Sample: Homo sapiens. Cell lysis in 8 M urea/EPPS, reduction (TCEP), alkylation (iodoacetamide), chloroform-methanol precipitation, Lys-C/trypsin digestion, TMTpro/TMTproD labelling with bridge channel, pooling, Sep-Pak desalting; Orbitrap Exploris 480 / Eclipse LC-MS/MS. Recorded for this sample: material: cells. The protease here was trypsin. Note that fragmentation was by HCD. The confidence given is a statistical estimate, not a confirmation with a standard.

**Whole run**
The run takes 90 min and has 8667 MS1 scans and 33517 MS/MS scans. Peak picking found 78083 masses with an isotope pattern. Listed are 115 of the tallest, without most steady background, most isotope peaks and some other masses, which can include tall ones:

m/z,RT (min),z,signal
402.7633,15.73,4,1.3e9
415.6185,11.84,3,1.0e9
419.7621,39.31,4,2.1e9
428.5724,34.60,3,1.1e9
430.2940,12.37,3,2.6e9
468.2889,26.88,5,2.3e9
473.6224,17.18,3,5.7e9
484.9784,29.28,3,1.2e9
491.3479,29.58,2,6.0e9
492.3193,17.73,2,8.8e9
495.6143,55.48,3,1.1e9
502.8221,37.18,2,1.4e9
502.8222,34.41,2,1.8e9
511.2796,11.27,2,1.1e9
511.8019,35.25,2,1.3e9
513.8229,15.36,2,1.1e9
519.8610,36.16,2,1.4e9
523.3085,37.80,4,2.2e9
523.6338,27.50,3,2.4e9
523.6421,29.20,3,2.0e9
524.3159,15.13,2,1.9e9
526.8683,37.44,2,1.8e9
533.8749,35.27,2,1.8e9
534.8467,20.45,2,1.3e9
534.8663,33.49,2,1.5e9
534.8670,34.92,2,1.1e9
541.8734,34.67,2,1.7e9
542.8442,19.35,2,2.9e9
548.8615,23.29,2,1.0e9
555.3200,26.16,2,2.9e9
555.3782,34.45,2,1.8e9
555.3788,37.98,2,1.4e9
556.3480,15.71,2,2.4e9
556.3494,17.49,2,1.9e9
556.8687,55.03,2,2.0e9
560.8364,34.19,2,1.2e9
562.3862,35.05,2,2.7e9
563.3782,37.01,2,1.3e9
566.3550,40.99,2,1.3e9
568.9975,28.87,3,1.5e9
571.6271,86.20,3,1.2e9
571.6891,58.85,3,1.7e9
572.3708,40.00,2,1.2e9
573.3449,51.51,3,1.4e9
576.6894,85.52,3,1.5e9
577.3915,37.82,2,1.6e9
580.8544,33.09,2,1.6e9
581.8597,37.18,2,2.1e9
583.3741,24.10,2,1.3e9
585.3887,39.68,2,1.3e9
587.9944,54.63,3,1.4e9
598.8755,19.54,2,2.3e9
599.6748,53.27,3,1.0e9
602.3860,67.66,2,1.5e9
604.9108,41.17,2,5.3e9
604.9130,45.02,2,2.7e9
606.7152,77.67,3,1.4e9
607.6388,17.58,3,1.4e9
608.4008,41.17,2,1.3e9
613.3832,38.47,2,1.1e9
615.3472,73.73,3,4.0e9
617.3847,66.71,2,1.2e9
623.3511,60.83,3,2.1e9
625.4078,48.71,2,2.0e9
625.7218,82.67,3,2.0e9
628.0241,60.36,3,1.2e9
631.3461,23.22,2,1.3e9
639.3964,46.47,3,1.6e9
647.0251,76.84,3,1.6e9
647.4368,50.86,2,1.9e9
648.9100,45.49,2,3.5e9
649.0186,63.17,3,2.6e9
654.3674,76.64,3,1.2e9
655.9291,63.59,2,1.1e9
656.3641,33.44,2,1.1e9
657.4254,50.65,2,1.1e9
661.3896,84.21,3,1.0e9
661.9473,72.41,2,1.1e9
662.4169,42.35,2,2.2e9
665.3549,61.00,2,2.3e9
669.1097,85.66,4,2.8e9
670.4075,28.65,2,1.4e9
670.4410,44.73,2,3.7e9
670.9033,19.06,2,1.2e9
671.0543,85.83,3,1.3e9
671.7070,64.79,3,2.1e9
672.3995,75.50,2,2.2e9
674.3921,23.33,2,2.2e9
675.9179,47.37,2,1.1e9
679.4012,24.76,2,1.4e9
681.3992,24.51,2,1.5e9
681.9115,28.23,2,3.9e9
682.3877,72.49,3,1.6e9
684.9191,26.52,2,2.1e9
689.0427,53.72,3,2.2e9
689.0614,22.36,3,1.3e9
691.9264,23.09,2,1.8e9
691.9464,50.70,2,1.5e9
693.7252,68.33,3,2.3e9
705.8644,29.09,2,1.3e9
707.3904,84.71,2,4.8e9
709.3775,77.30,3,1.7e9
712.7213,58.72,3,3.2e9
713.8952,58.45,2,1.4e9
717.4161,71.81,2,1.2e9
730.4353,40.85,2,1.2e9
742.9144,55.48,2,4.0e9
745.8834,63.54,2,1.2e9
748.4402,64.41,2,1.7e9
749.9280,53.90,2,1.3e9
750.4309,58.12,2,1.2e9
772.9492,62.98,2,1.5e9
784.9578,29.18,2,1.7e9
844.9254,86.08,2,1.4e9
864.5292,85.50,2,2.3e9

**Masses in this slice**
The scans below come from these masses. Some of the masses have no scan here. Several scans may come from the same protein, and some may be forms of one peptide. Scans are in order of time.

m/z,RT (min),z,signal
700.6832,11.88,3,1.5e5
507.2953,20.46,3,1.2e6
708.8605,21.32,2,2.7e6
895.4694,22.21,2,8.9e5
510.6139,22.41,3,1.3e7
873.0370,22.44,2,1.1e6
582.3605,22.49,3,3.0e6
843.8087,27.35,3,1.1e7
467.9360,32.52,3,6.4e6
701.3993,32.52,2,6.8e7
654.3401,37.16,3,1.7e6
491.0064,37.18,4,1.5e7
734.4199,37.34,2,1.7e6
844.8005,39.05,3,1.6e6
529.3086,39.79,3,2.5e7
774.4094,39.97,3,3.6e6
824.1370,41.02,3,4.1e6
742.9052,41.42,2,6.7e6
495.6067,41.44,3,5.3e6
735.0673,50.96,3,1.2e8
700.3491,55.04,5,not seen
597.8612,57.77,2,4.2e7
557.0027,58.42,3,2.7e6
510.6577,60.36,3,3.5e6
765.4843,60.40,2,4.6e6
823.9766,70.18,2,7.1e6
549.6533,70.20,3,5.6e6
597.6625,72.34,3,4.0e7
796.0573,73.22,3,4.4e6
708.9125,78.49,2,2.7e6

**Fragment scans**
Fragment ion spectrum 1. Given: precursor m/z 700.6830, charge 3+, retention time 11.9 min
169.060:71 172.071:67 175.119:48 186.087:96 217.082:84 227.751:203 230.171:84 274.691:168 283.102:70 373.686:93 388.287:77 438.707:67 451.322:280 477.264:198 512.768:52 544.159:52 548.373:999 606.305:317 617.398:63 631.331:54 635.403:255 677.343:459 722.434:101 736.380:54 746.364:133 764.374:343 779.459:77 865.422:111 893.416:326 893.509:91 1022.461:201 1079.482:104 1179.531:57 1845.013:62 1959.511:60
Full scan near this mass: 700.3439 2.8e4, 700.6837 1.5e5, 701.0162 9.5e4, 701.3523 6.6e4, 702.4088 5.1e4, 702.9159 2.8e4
Candidates:
  (tmtpro)-GDEASEEGQNGSSPK(tmtpro) | 99%
Protein: Alpha-adducin (ADD1, P35611)
Ions assigned: 172.07 [internal NG], 186.09 [internal GQ], 217.08 [internal SE], 274.69 [y2++], 451.32 [y1+], 477.26 [b2+], 548.37 [y2+], 606.31 [b3+], 617.40 [y3-H2O+], 635.40 [y3+], 677.34 [b4+], 722.43 [y4+], 736.38 [a5+], 746.36 [b5-H2O+], 764.37 [b5+], 779.46 [y5+], 865.42 [a6+], 893.42 [b6+], 893.51 [y6+], 1022.46 [b7+], 1079.48 [b8+]

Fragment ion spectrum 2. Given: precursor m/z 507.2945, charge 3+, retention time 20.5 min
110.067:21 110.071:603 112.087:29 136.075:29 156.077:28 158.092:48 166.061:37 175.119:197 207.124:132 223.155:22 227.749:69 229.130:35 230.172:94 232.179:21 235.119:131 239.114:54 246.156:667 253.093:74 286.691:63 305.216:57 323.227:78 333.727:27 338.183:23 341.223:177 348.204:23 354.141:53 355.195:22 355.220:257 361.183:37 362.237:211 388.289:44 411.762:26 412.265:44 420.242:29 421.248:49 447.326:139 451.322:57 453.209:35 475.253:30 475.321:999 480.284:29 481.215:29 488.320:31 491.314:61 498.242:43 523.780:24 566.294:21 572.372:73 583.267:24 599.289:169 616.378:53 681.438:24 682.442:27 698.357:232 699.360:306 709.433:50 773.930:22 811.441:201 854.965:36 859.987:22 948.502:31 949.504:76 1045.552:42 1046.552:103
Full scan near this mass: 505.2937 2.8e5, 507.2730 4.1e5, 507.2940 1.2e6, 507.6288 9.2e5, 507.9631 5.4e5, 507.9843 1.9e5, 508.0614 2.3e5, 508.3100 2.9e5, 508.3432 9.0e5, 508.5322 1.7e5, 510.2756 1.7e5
Candidates:
  (tmtpro)-GIPHLVTHDAR | 99%
Protein: Small ribosomal subunit protein eS4, X isoform (RPS4X, P62701) (or a close relative)
Ions assigned: 110.07 [H immonium], 112.09 [R-NH3 immonium], 158.09 [y1-NH3+], 175.12 [y1+], 207.12 [internal PH-CO], 229.13 [y2-NH3+], 235.12 [internal PH], 239.11 [internal TH], 246.16 [y2+], 253.09 [internal HD], 305.22 [whole tag], 338.18 [internal VTH], 348.20 [internal IPH], 354.14 [internal THD], 355.22 [b4++], 361.18 [y3+], 362.24 [b1+], 411.76 [b5++], 447.33 [a2+], 453.21 [internal VTHD], 475.32 [b2+], 481.22 [y4-NH3+], 498.24 [y4+], 572.37 [b3+], 599.29 [y5+], 681.44 [a4+], 698.36 [y6+], 709.43 [b4+], 811.44 [y7+], 948.50 [y8+], 1045.55 [y9+]

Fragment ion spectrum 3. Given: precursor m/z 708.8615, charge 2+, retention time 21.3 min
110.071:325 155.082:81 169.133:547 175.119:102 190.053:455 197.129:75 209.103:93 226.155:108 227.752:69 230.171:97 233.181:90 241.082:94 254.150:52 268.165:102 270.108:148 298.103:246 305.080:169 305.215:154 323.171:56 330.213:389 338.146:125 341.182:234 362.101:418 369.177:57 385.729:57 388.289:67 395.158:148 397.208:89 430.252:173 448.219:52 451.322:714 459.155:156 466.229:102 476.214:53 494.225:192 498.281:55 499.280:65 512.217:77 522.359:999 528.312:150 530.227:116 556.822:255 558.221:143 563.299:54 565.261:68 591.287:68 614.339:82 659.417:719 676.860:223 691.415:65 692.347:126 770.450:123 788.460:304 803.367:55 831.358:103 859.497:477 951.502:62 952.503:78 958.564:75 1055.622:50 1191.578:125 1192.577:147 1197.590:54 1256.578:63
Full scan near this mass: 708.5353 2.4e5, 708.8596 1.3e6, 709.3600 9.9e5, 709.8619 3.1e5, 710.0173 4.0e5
Candidates:
  (ac)-M(ox)DGPVAEHAK(tmtpro) | 99%
Protein: Serine dehydratase-like (SDSL, Q96GA7)
Ions assigned: 110.07 [H immonium], 155.08 [internal GP], 169.13 [internal PV-CO], 190.05 [b1+], 197.13 [internal PV], 209.10 [internal HA], 241.08 [b2-CH4SO+], 254.15 [internal GPV], 268.17 [internal PVA], 270.11 [internal DGP], 298.10 [b3-CH4SO+], 305.08 [b2+], 305.22 [whole tag], 338.15 [internal AEH], 362.10 [b3+], 369.18 [internal DGPV], 395.16 [b4-CH4SO+], 397.21 [internal PVAE], 430.25 [y5++], 451.32 [y1+], 459.16 [b4+], 494.23 [b5-CH4SO+], 522.36 [y2+], 528.31 [y7++], 530.23 [a5+], 556.82 [y8++], 558.22 [b5+], 565.26 [b6-CH4SO+], 614.34 [y9++], 659.42 [y3+], 676.86 [p-CH4SO++], 770.45 [y4-H2O+], 788.46 [y4+], 859.50 [y5+], 958.56 [y6+], 1055.62 [y7+]

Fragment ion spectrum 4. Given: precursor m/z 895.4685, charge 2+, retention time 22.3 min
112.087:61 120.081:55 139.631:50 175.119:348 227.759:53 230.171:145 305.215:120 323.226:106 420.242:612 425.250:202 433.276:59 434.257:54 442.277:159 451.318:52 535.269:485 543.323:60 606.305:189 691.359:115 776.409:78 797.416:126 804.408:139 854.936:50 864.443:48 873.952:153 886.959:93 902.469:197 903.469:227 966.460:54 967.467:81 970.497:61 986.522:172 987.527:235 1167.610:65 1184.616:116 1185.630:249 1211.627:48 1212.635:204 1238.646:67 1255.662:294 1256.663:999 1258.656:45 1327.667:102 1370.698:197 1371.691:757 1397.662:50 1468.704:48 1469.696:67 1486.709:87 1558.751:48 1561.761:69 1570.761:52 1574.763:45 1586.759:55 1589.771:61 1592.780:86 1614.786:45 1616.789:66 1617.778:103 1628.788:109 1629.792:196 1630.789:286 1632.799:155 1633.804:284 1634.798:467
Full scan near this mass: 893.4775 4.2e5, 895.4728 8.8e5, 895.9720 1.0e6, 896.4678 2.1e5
Candidates:
  (tmtpro)-N(deam)DAPTPGTSTTPGLR | 99%
Protein: Isoform 3 of Transducin-like enhancer protein 3 (TLE3, Q04726-3) (or a close relative)
Ions assigned: 112.09 [R-NH3 immonium], 175.12 [y1+], 305.22 [whole tag], 420.24 [b1+], 425.25 [y4-NH3+], 442.28 [y4+], 535.27 [b2+], 543.32 [y5+], 606.31 [b3+], 776.41 [a5+], 804.41 [b5+], 886.96 [p-NH3++], 986.52 [y10+], 1167.61 [y12-NH3+], 1184.62 [y12+], 1238.65 [y13-NH3+], 1255.66 [y13+], 1370.70 [y14+]

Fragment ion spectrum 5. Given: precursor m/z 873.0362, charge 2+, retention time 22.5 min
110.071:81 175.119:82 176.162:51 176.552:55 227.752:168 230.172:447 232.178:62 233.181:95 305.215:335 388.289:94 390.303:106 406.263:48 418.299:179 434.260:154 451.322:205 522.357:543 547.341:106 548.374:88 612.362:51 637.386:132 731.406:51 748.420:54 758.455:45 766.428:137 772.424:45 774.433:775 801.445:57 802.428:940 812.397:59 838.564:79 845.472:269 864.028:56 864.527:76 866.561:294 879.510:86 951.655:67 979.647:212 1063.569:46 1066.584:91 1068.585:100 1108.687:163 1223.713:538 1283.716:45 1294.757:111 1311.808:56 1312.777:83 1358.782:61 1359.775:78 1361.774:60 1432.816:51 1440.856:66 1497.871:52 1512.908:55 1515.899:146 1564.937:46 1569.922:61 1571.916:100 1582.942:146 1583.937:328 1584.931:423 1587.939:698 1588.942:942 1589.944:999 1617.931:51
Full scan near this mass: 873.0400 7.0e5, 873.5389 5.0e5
Candidates:
  (tmtpro)-EK(tmtpro)IEDAK(tmtpro) | 99%
Protein: Nuclear autoantigenic sperm protein (NASP, P49321)
Ions assigned: 305.22 [whole tag], 406.26 [a1+], 434.26 [b1+], 451.32 [y1+], 522.36 [y2+], 612.36 [b5++], 637.39 [y3+], 748.42 [y4-H2O+], 766.43 [y4+], 838.56 [a2+], 864.03 [p-H2O++], 864.53 [p-NH3++], 866.56 [b2+], 879.51 [y5+], 951.66 [a3+], 979.65 [b3+], 1108.69 [b4+], 1223.71 [b5+], 1294.76 [b6+], 1311.81 [y6+]

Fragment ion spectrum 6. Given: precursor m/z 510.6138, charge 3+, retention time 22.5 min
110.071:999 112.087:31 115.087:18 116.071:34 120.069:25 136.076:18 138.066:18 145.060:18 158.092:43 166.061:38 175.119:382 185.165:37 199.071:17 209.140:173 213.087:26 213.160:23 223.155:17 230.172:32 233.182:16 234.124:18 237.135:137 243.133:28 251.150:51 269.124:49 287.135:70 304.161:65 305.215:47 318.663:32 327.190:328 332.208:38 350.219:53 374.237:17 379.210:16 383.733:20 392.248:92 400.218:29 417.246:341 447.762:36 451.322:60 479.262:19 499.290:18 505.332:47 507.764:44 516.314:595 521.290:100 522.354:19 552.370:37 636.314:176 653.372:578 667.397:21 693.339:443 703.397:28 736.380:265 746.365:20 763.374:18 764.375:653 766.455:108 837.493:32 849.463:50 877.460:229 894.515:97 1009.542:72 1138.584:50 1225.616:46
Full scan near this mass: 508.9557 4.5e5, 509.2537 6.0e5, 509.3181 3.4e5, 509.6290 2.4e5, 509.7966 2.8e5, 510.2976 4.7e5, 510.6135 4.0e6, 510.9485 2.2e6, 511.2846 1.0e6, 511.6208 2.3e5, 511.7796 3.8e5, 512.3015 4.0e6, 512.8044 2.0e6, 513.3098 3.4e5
Candidates:
  (tmtpro)-SEDGAIHVIER | 99%
Protein: SEC14-like protein 1 (SEC14L1, Q92503)
Ions assigned: 110.07 [H immonium], 112.09 [R-NH3 immonium], 158.09 [y1-NH3+], 175.12 [y1+], 185.17 [internal VI-CO], 209.14 [internal HV-CO], 213.16 [internal VI], 223.16 [internal IH-CO], 237.14 [internal HV], 243.13 [internal IE], 251.15 [internal IH], 287.14 [y2-NH3+], 304.16 [y2+], 305.22 [whole tag], 327.19 [y5++], 350.22 [internal IHV], 379.21 [internal GAIH], 383.73 [y6++], 392.25 [b1+], 400.22 [y3-NH3+], 417.25 [y3+], 447.76 [y8++], 479.26 [internal HVIE], 499.29 [y4-NH3+], 507.76 [b7++], 516.31 [y4+], 521.29 [b2+], 636.31 [b3+], 653.37 [y5+], 693.34 [b4+], 736.38 [a5+], 746.37 [b5-H2O+], 764.38 [b5+], 766.46 [y6+], 837.49 [y7+], 849.46 [a6+], 877.46 [b6+], 894.52 [y8+], 1009.54 [y9+], 1138.58 [y10+]

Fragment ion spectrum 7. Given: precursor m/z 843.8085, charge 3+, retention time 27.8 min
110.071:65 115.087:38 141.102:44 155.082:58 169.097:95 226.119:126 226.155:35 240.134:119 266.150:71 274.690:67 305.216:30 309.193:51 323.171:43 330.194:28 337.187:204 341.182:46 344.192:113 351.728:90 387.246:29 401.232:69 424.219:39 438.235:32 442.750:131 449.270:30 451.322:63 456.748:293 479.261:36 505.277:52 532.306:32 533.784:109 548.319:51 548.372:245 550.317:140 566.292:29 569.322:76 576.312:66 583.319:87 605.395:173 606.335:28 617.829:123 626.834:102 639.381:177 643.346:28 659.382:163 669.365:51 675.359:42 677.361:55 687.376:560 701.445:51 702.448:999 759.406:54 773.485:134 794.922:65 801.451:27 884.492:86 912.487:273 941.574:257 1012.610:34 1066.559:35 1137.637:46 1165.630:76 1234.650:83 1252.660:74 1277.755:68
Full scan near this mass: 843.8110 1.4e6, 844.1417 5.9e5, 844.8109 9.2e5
Candidates:
  (tmtpro)-GSTHPQPGVSPPAAPAAPGPK(tmtpro) | 99%
Protein: Isoform 3 of Glutaminase kidney isoform, mitochondrial (GLS, O94925-3) (or a close relative)
Ions assigned: 110.07 [H immonium], 141.10 [internal PA-CO], 155.08 [internal PG], 169.10 [internal PA], 226.12 [internal PQ], 240.13 [internal PAA], 266.15 [internal PPA], 274.69 [y2++], 305.22 [whole tag], 323.17 [internal PQP], 337.19 [internal PPAA], 341.18 [internal PGVS], 344.19 [b4++], 351.73 [y4++], 387.25 [y5++], 438.24 [internal PGVSP], 449.27 [b2+], 451.32 [y1+], 456.75 [b6++], 479.26 [internal PQPGV], 505.28 [b7++], 532.31 [b3-H2O+], 533.78 [b8++], 548.37 [y2+], 550.32 [b3+], 566.29 [internal PQPGVS], 583.32 [b9++], 605.40 [y3+], 617.83 [b10-H2O++], 626.83 [b10++], 639.38 [y11++], 659.38 [a4+], 669.37 [b4-H2O+], 675.36 [b11++], 687.38 [b4+], 702.45 [y4+], 759.41 [b13++], 773.49 [y5+], 794.92 [b14++], 884.49 [a6+], 912.49 [b6+], 941.57 [y7+], 1012.61 [y8+], 1066.56 [b8+], 1137.64 [a9+], 1165.63 [b9+], 1234.65 [b10-H2O+], 1252.66 [b10+], 1277.76 [y11+]

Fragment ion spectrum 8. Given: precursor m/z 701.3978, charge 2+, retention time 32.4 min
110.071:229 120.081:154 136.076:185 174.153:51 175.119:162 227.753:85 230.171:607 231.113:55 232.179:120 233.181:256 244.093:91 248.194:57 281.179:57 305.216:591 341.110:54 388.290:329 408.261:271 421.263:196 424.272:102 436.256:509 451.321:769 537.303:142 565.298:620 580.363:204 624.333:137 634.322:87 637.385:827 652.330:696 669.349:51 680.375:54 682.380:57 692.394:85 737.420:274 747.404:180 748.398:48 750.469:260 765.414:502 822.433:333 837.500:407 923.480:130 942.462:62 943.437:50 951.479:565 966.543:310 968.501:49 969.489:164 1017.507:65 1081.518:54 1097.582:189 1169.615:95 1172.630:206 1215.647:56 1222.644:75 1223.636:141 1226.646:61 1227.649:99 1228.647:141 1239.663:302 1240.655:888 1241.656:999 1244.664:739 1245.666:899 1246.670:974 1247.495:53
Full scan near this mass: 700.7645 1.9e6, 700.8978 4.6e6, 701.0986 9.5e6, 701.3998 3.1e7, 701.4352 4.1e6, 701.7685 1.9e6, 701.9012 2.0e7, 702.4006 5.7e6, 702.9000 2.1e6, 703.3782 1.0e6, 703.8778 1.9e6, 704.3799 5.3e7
Candidates:
  (tmtpro)-MESLGEK(tmtpro) | 99%
Protein: Isoform 3 of Glutaminase kidney isoform, mitochondrial (GLS, O94925-3)
Ions assigned: 305.22 [whole tag], 408.26 [a1+], 436.26 [b1+], 451.32 [y1+], 537.30 [a2+], 565.30 [b2+], 580.36 [y2+], 624.33 [a3+], 634.32 [b3-H2O+], 637.39 [y3+], 652.33 [b3+], 692.39 [p-H2O++], 737.42 [a4+], 747.40 [b4-H2O+], 750.47 [y4+], 765.41 [b4+], 822.43 [b5+], 837.50 [y5+], 923.48 [a6+], 951.48 [b6+], 966.54 [y6+]

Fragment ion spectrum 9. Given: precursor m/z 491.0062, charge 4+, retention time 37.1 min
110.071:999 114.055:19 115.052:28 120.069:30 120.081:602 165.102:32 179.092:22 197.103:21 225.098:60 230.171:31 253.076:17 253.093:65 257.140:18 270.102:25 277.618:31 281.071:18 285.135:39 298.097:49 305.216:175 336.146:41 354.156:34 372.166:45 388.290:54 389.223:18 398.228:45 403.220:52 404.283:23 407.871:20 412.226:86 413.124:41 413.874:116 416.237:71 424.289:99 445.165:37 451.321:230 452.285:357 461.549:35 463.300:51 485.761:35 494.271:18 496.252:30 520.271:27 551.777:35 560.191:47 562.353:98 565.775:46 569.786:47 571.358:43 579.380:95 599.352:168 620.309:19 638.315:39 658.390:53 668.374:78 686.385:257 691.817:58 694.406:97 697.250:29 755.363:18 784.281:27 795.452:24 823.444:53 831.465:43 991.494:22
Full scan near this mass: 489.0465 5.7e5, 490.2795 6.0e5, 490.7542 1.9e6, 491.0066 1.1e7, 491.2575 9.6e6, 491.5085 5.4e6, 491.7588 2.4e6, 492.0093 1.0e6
Candidates:
  (tmtpro)-FFSHFC(cam)HDQK(tmtpro) | 99%
Protein: Leucine--tRNA ligase, mitochondrial (LARS2, Q15031)
Ions assigned: 110.07 [H immonium], 120.08 [F immonium], 197.10 [internal SH-CO], 225.10 [internal SH], 253.09 [internal HD], 257.14 [internal HF-CO], 270.10 [internal C(cam)H-CO], 285.14 [internal HF], 298.10 [internal C(cam)H], 305.22 [whole tag], 354.16 [internal FSH-H2O], 372.17 [internal FSH], 403.22 [b4-H2O++], 412.23 [b4++], 413.12 [internal C(cam)HD], 416.24 [y4++], 424.29 [a1+], 445.17 [internal HFC(cam)], 451.32 [y1+], 452.29 [b1+], 461.55 [b8+++], 485.76 [b5++], 496.25 [y5++], 560.19 [internal FC(cam)HD], 562.35 [y2-NH3+], 565.78 [b6++], 569.79 [y6++], 571.36 [a2+], 579.38 [y2+], 599.35 [b2+], 638.32 [y7++], 658.39 [a3+], 668.37 [b3-H2O+], 686.39 [b3+], 691.82 [b8++], 694.41 [y3+], 755.36 [y9++], 795.45 [a4+], 823.44 [b4+], 831.47 [y4+], 991.49 [y5+]

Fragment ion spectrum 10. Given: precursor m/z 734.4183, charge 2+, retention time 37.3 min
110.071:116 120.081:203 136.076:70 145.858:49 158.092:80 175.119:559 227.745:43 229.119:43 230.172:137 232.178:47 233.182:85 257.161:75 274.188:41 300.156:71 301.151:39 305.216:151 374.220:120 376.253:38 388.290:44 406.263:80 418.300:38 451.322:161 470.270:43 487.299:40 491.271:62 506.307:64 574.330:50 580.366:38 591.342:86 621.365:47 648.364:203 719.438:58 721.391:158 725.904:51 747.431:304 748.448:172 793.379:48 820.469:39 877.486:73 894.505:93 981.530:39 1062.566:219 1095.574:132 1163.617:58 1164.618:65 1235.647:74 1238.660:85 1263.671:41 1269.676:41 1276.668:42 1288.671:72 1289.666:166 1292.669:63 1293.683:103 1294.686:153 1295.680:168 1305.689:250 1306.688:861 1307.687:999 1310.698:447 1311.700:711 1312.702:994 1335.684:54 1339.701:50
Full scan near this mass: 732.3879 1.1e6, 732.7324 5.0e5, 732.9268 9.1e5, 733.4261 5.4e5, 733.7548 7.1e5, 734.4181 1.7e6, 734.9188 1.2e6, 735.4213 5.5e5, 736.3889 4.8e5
Candidates:
  (tmtpro)-TGQGVFSNVVR | 99%
Protein: Serine/threonine-protein kinase PRP4 homolog (PRP4K, Q13523)
Ions assigned: 120.08 [F immonium], 158.09 [y1-NH3+], 175.12 [y1+], 257.16 [y2-NH3+], 274.19 [y2+], 301.15 [internal SNV], 305.22 [whole tag], 406.26 [b1+], 470.27 [y4-NH3+], 487.30 [y4+], 574.33 [y5+], 591.34 [b3+], 648.36 [b4+], 719.44 [a5+], 725.90 [p-NH3++], 747.43 [b5+], 820.47 [y7+], 877.49 [y8+], 894.51 [b6+], 981.53 [b7+], 1062.57 [y10+], 1095.57 [b8+]

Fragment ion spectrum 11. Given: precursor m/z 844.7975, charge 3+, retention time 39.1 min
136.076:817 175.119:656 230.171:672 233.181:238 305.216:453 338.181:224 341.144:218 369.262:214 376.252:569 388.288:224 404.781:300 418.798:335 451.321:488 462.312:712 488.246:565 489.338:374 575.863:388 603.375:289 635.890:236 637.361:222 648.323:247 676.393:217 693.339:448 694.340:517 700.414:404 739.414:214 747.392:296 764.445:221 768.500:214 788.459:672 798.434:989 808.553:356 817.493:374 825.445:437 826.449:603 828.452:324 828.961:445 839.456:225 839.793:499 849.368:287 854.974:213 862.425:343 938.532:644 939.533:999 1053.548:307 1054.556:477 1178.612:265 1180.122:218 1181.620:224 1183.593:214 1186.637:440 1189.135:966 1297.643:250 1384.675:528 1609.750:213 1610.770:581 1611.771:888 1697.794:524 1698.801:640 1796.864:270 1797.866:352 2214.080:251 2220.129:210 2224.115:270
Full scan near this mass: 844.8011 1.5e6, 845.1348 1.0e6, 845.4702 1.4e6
Candidates:
  (tmtpro)-K(tmtpro)VSPESNEDISTTVVYR | 99%
Protein: Isoform 3 of Glutaminase kidney isoform, mitochondrial (GLS, O94925-3)
Ions assigned: 136.08 [Y immonium], 175.12 [y1+], 305.22 [whole tag], 338.18 [y2+], 369.26 [b1++], 418.80 [b2++], 462.31 [b3++], 637.36 [y5+], 825.45 [y7+], 938.53 [y8+], 1053.55 [y9+], 1609.75 [y14+]

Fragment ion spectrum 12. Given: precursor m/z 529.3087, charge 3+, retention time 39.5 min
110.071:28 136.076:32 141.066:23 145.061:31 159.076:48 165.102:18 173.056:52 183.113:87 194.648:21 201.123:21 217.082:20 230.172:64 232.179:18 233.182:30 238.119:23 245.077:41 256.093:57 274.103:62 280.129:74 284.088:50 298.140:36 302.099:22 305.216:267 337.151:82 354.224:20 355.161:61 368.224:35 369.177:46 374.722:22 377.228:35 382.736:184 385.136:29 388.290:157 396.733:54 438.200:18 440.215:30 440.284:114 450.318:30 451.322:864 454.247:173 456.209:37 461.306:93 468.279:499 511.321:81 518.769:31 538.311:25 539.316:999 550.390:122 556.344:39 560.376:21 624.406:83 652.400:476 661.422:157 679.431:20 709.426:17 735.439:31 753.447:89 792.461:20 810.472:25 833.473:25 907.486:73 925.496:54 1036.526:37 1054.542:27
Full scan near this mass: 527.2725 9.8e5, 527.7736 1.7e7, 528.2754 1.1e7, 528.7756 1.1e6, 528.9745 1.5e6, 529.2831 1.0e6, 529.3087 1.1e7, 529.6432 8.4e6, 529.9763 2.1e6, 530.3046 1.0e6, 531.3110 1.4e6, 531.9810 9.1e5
Candidates:
  (tmtpro)-YALTGD(-h2o)EVK(tmtpro) | 80%
Protein: Small ribosomal subunit protein eS4, X isoform (RPS4X, P62701) (or a close relative), if the peptide is right
Ions assigned: 136.08 [Y immonium], 141.07 [internal TG-H2O], 159.08 [internal TG], 256.09 [internal TGD(-h2o)], 284.09 [internal GD(-h2o)E], 305.22 [whole tag], 369.18 [internal LTGD(-h2o)], 385.14 [internal TGD(-h2o)E], 440.28 [a1+], 451.32 [y1+], 468.28 [b1+], 511.32 [a2+], 539.32 [b2+], 550.39 [y2+], 624.41 [a3+], 652.40 [b3+], 661.42 [y3-H2O+], 679.43 [y3+], 735.44 [b4-H2O+], 753.45 [b4+], 792.46 [b5-H2O+], 810.47 [b5+], 833.47 [y5+], 907.49 [b6+], 1036.53 [b7+]

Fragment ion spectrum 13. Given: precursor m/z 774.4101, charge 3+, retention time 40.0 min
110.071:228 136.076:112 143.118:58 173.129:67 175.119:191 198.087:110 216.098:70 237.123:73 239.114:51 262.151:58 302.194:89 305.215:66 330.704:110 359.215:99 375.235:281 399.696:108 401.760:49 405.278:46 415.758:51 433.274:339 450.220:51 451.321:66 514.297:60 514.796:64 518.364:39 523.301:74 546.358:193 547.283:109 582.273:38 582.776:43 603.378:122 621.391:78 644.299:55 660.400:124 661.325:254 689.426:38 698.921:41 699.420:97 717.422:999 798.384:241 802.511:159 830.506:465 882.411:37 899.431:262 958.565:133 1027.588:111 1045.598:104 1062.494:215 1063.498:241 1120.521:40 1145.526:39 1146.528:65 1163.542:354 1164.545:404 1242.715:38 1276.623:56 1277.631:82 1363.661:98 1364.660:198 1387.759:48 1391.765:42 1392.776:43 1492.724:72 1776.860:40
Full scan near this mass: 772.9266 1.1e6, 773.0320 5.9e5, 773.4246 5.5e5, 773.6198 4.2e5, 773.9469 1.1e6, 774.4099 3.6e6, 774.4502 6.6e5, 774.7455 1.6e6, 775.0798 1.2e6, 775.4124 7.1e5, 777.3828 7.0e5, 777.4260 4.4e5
Candidates:
  (tmtpro)-QIGGGIQSITYTHNGDISR | 99%
Protein: DNA-directed RNA polymerase, mitochondrial (POLRMT, O00411)
Ions assigned: 110.07 [H immonium], 136.08 [Y immonium], 175.12 [y1+], 198.09 [internal QS-H2O], 216.10 [internal QS], 237.12 [y4-NH3++], 239.11 [internal TH], 262.15 [y2+], 305.22 [whole tag], 375.24 [y3+], 399.70 [y7++], 405.28 [a1+], 433.27 [b1+], 450.22 [y8++], 518.36 [a2+], 546.36 [b2+], 547.28 [y5+], 582.27 [y10++], 582.78 [y10++ 13C], 603.38 [b3+], 644.30 [y6-NH3+], 660.40 [b4+], 661.33 [y6+], 689.43 [a5+], 717.42 [b5+], 798.38 [y7+], 802.51 [a6+], 830.51 [b6+], 882.41 [y8-NH3+], 899.43 [y8+], 958.57 [b7+], 1027.59 [b8-H2O+], 1045.60 [b8+], 1062.49 [y9+], 1063.50 [y9+ 13C], 1145.53 [y10-H2O+], 1146.53 [y10-NH3+], 1163.54 [y10+], 1164.55 [y10+ 13C], 1276.62 [y11+], 1277.63 [y11+ 13C], 1363.66 [y12+]

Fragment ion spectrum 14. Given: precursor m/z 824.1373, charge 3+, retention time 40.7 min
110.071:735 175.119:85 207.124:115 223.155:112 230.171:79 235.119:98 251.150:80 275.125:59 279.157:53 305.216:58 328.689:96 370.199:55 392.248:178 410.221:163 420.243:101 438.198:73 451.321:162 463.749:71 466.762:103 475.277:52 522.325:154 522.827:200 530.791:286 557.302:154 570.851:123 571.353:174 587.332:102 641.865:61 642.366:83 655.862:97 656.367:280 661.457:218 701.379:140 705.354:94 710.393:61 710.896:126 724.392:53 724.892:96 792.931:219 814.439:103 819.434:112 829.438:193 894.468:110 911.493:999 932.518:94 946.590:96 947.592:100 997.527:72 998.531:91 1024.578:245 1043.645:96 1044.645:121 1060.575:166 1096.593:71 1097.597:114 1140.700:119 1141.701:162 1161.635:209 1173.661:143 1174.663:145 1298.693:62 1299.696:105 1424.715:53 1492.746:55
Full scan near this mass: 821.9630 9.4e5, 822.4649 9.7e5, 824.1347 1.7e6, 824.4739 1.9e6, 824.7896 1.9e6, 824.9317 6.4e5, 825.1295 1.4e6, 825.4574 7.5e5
Candidates:
  (tmtpro)-SPPDQPAVPHPPPSTPIK(tmtpro) | 99%
Protein: Alpha-adducin (ADD1, P35611)
Ions assigned: 110.07 [H immonium], 305.22 [whole tag], 392.25 [b1+], 438.20 [internal PPDQ], 451.32 [y1+], 522.33 [y7++], 522.83 [y7++ 13C], 570.85 [y8++], 571.35 [y8++ 13C], 661.46 [y3+], 701.38 [b4+], 829.44 [b5+], 946.59 [y6+], 947.59 [y6+ 13C], 997.53 [b7+], 1043.65 [y7+], 1044.65 [y7+ 13C], 1096.59 [b8+], 1140.70 [y8+], 1141.70 [y8+ 13C]

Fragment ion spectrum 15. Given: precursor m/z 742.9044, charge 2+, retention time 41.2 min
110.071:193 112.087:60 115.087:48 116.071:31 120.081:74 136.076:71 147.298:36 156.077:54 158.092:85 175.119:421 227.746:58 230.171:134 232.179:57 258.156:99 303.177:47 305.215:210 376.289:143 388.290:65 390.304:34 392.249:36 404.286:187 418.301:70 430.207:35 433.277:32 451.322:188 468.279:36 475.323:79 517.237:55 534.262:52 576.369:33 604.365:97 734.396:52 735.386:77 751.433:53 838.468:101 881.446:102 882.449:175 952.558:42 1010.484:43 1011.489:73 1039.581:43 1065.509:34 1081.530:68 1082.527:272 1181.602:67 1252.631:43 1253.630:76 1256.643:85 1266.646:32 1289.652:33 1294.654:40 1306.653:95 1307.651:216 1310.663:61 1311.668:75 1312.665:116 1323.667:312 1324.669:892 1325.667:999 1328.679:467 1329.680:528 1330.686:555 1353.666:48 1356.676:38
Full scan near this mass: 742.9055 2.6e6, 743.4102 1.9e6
Candidates:
  (tmtpro)-VAEFSLSGSQR | 99%
Protein: Unhealthy ribosome biogenesis protein 2 homolog (URB2, Q14146)
Ions assigned: 112.09 [R-NH3 immonium], 120.08 [F immonium], 158.09 [y1-NH3+], 175.12 [y1+], 303.18 [y2+], 305.22 [whole tag], 376.29 [a1+], 404.29 [b1+], 430.21 [y4-NH3+], 475.32 [b2+], 517.24 [y5-NH3+], 534.26 [y5+], 576.37 [a3+], 604.37 [b3+], 734.40 [p-NH3++], 751.43 [b4+], 838.47 [b5+], 881.45 [y8+], 1010.48 [y9+], 1081.53 [y10+]

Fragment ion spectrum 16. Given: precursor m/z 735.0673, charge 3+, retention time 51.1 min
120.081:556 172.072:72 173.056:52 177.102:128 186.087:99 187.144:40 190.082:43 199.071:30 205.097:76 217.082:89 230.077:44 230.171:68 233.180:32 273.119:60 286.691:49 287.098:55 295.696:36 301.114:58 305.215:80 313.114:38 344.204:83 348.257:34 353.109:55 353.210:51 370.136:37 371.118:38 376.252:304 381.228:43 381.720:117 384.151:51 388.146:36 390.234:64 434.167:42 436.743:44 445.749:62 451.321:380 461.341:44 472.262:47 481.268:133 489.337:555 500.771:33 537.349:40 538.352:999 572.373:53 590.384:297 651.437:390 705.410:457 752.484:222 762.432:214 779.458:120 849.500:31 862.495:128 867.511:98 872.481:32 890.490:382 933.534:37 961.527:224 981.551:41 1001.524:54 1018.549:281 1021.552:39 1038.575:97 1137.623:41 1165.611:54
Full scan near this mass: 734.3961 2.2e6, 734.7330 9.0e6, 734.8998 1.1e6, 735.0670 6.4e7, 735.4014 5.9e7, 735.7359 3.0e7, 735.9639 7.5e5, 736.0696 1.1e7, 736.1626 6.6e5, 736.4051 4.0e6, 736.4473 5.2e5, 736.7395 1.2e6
Candidates:
  (tmtpro)-AITDGQAGFGNDTLSK(tmtpro) | 99%
Protein: YTH domain-containing family protein 3 (YTHDF3, Q7Z739)
Ions assigned: 120.08 [F immonium], 172.07 [internal GN], 173.06 [internal DG], 177.10 [internal GF-CO], 186.09 [internal GQ], 199.07 [internal TD-H2O], 205.10 [internal GF], 217.08 [internal TD], 230.08 [internal ND], 287.10 [internal GND], 301.11 [internal DGQ], 305.22 [whole tag], 348.26 [a1+], 376.25 [b1+], 388.15 [internal GNDT], 434.17 [internal FGND], 451.32 [y1+], 461.34 [a2+], 489.34 [b2+], 538.35 [y2+], 572.37 [b3-H2O+], 590.38 [b3+], 651.44 [y3+], 705.41 [b4+], 752.48 [y4+], 762.43 [b5+], 849.50 [y5-H2O+], 862.50 [a6+], 867.51 [y5+], 872.48 [b6-H2O+], 890.49 [b6+], 933.53 [a7+], 961.53 [b7+], 981.55 [y6+], 1001.52 [b8-NH3+], 1018.55 [b8+], 1021.55 [y7-NH3+], 1038.58 [y7+], 1137.62 [a9+], 1165.61 [b9+]

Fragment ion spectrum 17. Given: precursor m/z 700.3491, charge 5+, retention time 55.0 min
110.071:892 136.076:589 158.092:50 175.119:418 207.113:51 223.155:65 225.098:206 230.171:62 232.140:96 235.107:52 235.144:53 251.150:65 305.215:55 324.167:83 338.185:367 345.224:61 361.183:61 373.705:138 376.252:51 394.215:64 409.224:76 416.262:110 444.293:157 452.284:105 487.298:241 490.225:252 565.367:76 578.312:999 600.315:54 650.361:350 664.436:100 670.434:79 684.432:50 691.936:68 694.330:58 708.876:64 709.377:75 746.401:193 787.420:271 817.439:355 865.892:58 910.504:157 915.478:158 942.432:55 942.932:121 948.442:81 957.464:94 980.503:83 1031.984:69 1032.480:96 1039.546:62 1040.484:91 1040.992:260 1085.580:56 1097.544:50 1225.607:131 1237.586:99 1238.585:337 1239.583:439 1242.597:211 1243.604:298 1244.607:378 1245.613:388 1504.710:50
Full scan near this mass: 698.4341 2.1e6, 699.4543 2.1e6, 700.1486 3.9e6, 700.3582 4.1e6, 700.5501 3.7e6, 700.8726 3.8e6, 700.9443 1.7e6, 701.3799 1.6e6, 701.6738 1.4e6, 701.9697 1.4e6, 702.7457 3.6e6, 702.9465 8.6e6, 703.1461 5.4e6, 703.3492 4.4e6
Candidates:
  (tmtpro)-ASDPAAYVSHLPVHQDGSC(cam)N(deam)GLQHYAALGR as its M+1 isotope | 75%
  (tmtpro)-ASDPAAYVSHLPVHQDGSC(cam)NGLQHYAALGR as its M+2 isotope | 10%
Either deamidation, or the instrument picked a heavier isotope.
Protein: DNA-directed RNA polymerase, mitochondrial (POLRMT, O00411)
Ions assigned under the best match: 110.07 [H immonium], 136.08 [Y immonium], 158.09 [y1-NH3+], 175.12 [y1+], 207.11 [internal AY-CO], 223.16 [internal HL-CO], 225.10 [internal SH], 232.14 [y2+], 235.11 [internal AY], 251.15 [internal HL], 305.22 [whole tag], 324.17 [internal VSH], 338.19 [internal SHL], 345.22 [y3+], 376.25 [b1+], 394.22 [y7++], 416.26 [y4+], 487.30 [y5+], 578.31 [b3+], 650.36 [y6+], 694.33 [y19+++], 708.88 [b11++], 709.38 [b11++ 13C], 746.40 [b5+], 787.42 [y7+], 817.44 [b6+], 865.89 [y16-NH3++], 915.48 [y8+], 942.93 [y17++], 980.50 [b7+], 1031.98 [y19-H2O++], 1032.48 [y19-NH3++], 1040.99 [y19++], 1085.58 [y10+], 1097.54 [y20++], 1504.71 [y14+]

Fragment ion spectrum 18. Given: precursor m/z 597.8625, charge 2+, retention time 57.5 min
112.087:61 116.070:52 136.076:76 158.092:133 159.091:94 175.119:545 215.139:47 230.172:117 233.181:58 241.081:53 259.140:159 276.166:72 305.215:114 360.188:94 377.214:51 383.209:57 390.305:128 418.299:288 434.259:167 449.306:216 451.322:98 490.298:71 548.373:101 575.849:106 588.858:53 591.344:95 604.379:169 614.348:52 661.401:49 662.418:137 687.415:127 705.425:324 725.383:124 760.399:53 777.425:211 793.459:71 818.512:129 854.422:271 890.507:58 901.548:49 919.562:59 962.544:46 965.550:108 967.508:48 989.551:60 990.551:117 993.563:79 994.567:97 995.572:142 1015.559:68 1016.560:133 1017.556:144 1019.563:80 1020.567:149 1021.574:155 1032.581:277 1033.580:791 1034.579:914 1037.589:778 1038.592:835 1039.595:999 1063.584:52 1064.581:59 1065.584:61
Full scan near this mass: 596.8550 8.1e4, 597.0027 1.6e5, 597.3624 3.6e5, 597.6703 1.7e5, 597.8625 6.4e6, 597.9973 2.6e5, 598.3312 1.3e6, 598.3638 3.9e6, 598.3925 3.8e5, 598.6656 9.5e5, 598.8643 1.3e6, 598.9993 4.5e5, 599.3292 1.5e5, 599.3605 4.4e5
Candidates:
  (tmtpro)-LWTLTTR | 99%
Protein: Leucine--tRNA ligase, mitochondrial (LARS2, Q15031)
Ions assigned: 112.09 [R-NH3 immonium], 158.09 [y1-NH3+], 159.09 [W immonium], 175.12 [y1+], 259.14 [y2-NH3+], 276.17 [y2+], 305.22 [whole tag], 360.19 [y3-NH3+], 377.21 [y3+], 390.31 [a1+], 418.30 [b1+], 490.30 [y4+], 588.86 [p-H2O++], 591.34 [y5+], 604.38 [b2+], 687.42 [b3-H2O+], 705.43 [b3+], 760.40 [y6-NH3+], 777.43 [y6+], 818.51 [b4+], 901.55 [b5-H2O+], 919.56 [b5+]

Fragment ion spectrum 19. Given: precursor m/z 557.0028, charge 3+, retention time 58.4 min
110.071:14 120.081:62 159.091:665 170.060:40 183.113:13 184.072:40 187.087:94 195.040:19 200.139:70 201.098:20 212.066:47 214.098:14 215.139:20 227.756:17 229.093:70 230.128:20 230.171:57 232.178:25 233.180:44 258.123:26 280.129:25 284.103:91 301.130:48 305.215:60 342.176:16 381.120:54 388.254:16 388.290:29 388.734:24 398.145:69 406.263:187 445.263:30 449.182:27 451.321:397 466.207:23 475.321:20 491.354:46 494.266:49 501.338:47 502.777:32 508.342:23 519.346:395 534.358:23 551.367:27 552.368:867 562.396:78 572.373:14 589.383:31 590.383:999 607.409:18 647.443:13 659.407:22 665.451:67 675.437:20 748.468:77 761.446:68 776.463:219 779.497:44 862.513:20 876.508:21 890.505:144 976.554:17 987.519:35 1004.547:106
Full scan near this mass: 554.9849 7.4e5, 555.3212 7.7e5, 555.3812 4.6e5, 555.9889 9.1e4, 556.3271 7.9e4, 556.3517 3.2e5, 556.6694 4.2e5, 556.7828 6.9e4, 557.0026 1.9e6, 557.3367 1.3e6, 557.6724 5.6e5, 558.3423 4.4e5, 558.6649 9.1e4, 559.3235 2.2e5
Candidates:
  (tmtpro)-TLAWNNITK(tmtpro) | 99%
Protein: Protein FAN (NSMAF, Q92636)
Ions assigned: 159.09 [W immonium], 201.10 [internal NN-CO], 215.14 [internal IT], 229.09 [internal NN], 230.13 [internal AW-CO], 258.12 [internal AW], 301.13 [internal WN], 305.22 [whole tag], 342.18 [internal NNI], 406.26 [b1+], 451.32 [y1+], 491.35 [a2+], 501.34 [b2-H2O+], 519.35 [b2+], 534.36 [y2-H2O+], 552.37 [y2+], 572.37 [b3-H2O+], 590.38 [b3+], 647.44 [y3-H2O+], 665.45 [y3+], 748.47 [a4+], 776.46 [b4+], 779.50 [y4+], 862.51 [a5+], 876.51 [y5-NH3+], 890.51 [b5+], 976.55 [a6+], 987.52 [b6-NH3+], 1004.55 [b6+]

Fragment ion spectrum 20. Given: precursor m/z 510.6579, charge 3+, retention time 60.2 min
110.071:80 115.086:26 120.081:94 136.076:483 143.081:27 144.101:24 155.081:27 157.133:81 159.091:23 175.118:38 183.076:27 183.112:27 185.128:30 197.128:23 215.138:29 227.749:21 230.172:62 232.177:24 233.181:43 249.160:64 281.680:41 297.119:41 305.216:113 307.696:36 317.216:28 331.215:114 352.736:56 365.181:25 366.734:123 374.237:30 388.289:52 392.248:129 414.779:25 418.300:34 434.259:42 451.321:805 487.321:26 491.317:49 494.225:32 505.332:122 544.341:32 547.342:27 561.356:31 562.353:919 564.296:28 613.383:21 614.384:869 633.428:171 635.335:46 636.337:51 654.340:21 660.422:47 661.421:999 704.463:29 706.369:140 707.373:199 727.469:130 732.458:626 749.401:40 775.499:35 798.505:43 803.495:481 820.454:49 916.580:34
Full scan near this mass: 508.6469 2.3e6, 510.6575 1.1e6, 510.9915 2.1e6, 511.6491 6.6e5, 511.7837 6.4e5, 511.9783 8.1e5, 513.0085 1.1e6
Candidates:
  (tmtpro)-SLGVAALYK(tmtpro) | 99%
Protein: Cytochrome c oxidase subunit 6C (COX6C, P09669)
Ions assigned: 115.09 [internal AA-CO], 136.08 [Y immonium], 143.08 [internal AA], 157.13 [internal AL-CO], 185.13 [internal AL], 305.22 [whole tag], 307.70 [y2++], 392.25 [b1+], 451.32 [y1+], 487.32 [b2-H2O+], 505.33 [b2+], 544.34 [b3-H2O+], 562.35 [b3+], 614.38 [y2+], 633.43 [a4+], 661.42 [b4+], 704.46 [a5+], 727.47 [y3+], 732.46 [b5+], 775.50 [a6+], 798.51 [y4+], 803.50 [b6+], 916.58 [b7+]

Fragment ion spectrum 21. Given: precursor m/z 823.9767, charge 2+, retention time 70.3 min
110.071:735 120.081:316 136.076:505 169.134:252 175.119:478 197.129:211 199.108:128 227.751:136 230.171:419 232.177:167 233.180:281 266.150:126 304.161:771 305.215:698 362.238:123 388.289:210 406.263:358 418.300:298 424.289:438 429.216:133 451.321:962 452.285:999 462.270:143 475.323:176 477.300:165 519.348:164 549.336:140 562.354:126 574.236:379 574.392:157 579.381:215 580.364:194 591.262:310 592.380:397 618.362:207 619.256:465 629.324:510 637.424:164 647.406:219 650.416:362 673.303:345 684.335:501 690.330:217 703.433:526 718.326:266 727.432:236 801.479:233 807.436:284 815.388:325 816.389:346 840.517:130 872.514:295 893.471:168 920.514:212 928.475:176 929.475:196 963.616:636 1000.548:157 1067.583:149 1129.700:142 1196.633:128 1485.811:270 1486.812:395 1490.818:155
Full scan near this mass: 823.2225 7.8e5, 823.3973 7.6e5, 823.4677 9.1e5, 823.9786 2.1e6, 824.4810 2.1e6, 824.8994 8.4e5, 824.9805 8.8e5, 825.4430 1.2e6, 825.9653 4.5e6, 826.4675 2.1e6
Candidates:
  (tmtpro)-TLQC(cam)LFEK(tmtpro) | 99%
Protein: DNA-directed RNA polymerase, mitochondrial (POLRMT, O00411)
Ions assigned: 120.08 [F immonium], 305.22 [whole tag], 406.26 [b1+], 451.32 [y1+], 519.35 [b2+], 562.35 [y2-H2O+], 580.36 [y2+], 647.41 [b3+], 727.43 [y3+], 807.44 [b4+], 840.52 [y4+], 920.51 [b5+], 1000.55 [y5+], 1067.58 [b6+], 1196.63 [b7+]

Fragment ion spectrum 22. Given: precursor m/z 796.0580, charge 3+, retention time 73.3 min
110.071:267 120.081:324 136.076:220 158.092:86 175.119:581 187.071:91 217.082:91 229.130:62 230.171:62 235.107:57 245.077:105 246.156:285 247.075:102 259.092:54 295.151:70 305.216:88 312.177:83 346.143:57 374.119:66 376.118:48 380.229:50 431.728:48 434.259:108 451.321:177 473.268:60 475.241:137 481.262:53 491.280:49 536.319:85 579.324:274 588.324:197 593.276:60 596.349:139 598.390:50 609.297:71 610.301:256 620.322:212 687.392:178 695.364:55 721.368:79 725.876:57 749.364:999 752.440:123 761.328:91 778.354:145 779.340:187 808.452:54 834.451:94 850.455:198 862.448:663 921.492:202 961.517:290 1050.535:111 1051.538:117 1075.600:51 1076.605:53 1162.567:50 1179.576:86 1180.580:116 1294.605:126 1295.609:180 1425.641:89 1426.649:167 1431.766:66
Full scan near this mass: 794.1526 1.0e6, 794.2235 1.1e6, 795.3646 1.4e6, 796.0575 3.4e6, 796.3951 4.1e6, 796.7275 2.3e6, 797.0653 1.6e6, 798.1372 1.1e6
Candidates:
  (tmtpro)-EGEELVMDEEAYVLYHR | 99%
Protein: Glutamate-rich WD repeat-containing protein 1 (GRWD1, Q9BQ67)
Ions assigned: 110.07 [H immonium], 136.08 [Y immonium], 158.09 [y1-NH3+], 175.12 [y1+], 187.07 [internal GE], 217.08 [internal DE-CO], 235.11 [internal AY], 245.08 [internal DE], 247.08 [internal MD], 259.09 [internal EE], 295.15 [y2-NH3+], 305.22 [whole tag], 312.18 [y2+], 346.14 [internal VMD], 374.12 [internal DEE], 376.12 [internal MDE], 434.26 [b1+], 473.27 [b2-H2O+], 475.24 [y3+], 491.28 [b2+], 588.32 [y4+], 620.32 [b3+], 687.39 [y5+], 721.37 [a4+], 749.36 [b4+], 834.45 [a5+], 850.46 [y6+], 862.45 [b5+], 921.49 [y7+], 961.52 [b6+], 1050.54 [y8+], 1051.54 [y8+ 13C], 1179.58 [y9+], 1180.58 [y9+ 13C], 1294.61 [y10+], 1295.61 [y10+ 13C], 1425.64 [y11+]

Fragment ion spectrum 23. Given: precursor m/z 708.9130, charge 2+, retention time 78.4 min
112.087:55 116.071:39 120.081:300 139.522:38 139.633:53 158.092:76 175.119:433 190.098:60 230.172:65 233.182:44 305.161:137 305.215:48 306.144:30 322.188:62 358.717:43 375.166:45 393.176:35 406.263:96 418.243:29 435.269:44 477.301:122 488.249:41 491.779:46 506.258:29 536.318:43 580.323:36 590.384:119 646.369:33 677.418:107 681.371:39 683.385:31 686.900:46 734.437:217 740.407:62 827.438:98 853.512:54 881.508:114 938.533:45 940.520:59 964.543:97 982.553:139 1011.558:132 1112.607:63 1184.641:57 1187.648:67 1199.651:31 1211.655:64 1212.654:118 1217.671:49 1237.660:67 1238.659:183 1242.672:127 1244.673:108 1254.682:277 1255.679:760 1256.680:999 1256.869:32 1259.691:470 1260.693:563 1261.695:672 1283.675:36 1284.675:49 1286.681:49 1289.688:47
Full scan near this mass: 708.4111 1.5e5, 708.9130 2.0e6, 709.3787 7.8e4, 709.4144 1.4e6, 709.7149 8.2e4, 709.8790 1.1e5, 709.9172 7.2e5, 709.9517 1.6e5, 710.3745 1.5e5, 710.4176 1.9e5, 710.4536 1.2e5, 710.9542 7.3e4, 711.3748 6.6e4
Candidates:
  (tmtpro)-TALSGFTIFR | 99%
Protein: Glutamate-rich WD repeat-containing protein 1 (GRWD1, Q9BQ67)
Ions assigned: 112.09 [R-NH3 immonium], 120.08 [F immonium], 158.09 [y1-NH3+], 175.12 [y1+], 305.16 [y2-NH3+], 305.22 [whole tag], 306.14 [internal GFT], 322.19 [y2+], 393.18 [internal SGFT], 406.26 [b1+], 418.24 [y3-NH3+], 435.27 [y3+], 477.30 [b2+], 536.32 [y4+], 590.38 [b3+], 677.42 [b4+], 683.39 [y5+], 734.44 [b5+], 740.41 [y6+], 827.44 [y7+], 853.51 [a6+], 881.51 [b6+], 940.52 [y8+], 964.54 [b7-H2O+], 982.55 [b7+], 1011.56 [y9+]

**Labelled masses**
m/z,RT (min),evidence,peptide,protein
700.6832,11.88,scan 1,(tmtpro)-GDEASEEGQNGSSPK(tmtpro),ADD1
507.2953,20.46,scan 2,(tmtpro)-GIPHLVTHDAR,RPS4X (or a close relative)
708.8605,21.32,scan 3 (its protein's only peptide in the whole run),(ac)-M(ox)DGPVAEHAK(tmtpro),SDSL (rests on one peptide)
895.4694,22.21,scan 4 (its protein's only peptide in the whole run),(tmtpro)-N(deam)DAPTPGTSTTPGLR,TLE3 (or a close relative) (rests on one peptide)
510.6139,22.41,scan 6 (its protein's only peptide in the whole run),(tmtpro)-SEDGAIHVIER,SEC14L1 (rests on one peptide)
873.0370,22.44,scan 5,(tmtpro)-EK(tmtpro)IEDAK(tmtpro),NASP
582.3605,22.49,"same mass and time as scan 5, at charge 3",(tmtpro)-EK(tmtpro)IEDAK(tmtpro),NASP
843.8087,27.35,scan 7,(tmtpro)-GSTHPQPGVSPPAAPAAPGPK(tmtpro),GLS (or a close relative)
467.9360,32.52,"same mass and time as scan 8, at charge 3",(tmtpro)-MESLGEK(tmtpro),GLS
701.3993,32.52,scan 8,(tmtpro)-MESLGEK(tmtpro),GLS
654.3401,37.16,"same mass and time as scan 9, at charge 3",(tmtpro)-FFSHFC(cam)HDQK(tmtpro),LARS2
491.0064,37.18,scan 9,(tmtpro)-FFSHFC(cam)HDQK(tmtpro),LARS2
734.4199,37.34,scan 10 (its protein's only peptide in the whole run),(tmtpro)-TGQGVFSNVVR,PRP4K (rests on one peptide)
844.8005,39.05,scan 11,(tmtpro)-K(tmtpro)VSPESNEDISTTVVYR,GLS
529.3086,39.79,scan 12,(tmtpro)-YALTGD(-h2o)EVK(tmtpro) (uncertain),"RPS4X (or a close relative), if the peptide is right"
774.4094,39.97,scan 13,(tmtpro)-QIGGGIQSITYTHNGDISR,POLRMT
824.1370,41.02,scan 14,(tmtpro)-SPPDQPAVPHPPPSTPIK(tmtpro),ADD1
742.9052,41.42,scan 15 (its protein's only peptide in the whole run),(tmtpro)-VAEFSLSGSQR,URB2 (rests on one peptide)
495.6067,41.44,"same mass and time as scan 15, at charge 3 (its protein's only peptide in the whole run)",(tmtpro)-VAEFSLSGSQR,URB2 (rests on one peptide)
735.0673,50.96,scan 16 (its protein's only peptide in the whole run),(tmtpro)-AITDGQAGFGNDTLSK(tmtpro),YTHDF3 (rests on one peptide)
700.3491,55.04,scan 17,(tmtpro)-ASDPAAYVSHLPVHQDGSC(cam)N(deam)GLQHYAALGR as its M+1 isotope (uncertain),POLRMT
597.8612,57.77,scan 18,(tmtpro)-LWTLTTR,LARS2
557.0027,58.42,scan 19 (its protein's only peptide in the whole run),(tmtpro)-TLAWNNITK(tmtpro),NSMAF (rests on one peptide)
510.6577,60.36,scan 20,(tmtpro)-SLGVAALYK(tmtpro),COX6C
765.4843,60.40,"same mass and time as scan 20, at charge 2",(tmtpro)-SLGVAALYK(tmtpro),COX6C
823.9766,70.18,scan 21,(tmtpro)-TLQC(cam)LFEK(tmtpro),POLRMT
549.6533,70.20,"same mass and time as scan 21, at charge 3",(tmtpro)-TLQC(cam)LFEK(tmtpro),POLRMT
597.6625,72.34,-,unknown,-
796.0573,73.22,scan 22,(tmtpro)-EGEELVMDEEAYVLYHR,GRWD1
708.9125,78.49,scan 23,(tmtpro)-TALSGFTIFR,GRWD1

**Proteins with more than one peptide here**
- Scans 1 and 14: 2 peptides of Alpha-adducin (ADD1, P35611). These scans cover residues 453-467 and 600-617 of its 737 residues.
- Scans 7, 8 and 11: 3 peptides of Isoform 3 of Glutaminase kidney isoform, mitochondrial (GLS, O94925-3). These scans cover residues 86-106 and 574-597 of its 598 residues. 1 of the peptides could also come from a close relative.
- Scans 9 and 18: 2 peptides of Leucine--tRNA ligase, mitochondrial (LARS2, Q15031). These scans cover residues 573-582 and 695-701 of its 903 residues.
- Scans 13, 17 and 21: 3 peptides of DNA-directed RNA polymerase, mitochondrial (POLRMT, O00411). These scans cover residues 395-402, 907-936 and 1090-1108 of its 1230 residues.
- Scans 22 and 23: 2 peptides of Glutamate-rich WD repeat-containing protein 1 (GRWD1, Q9BQ67). These scans cover residues 43-59 and 433-442 of its 446 residues.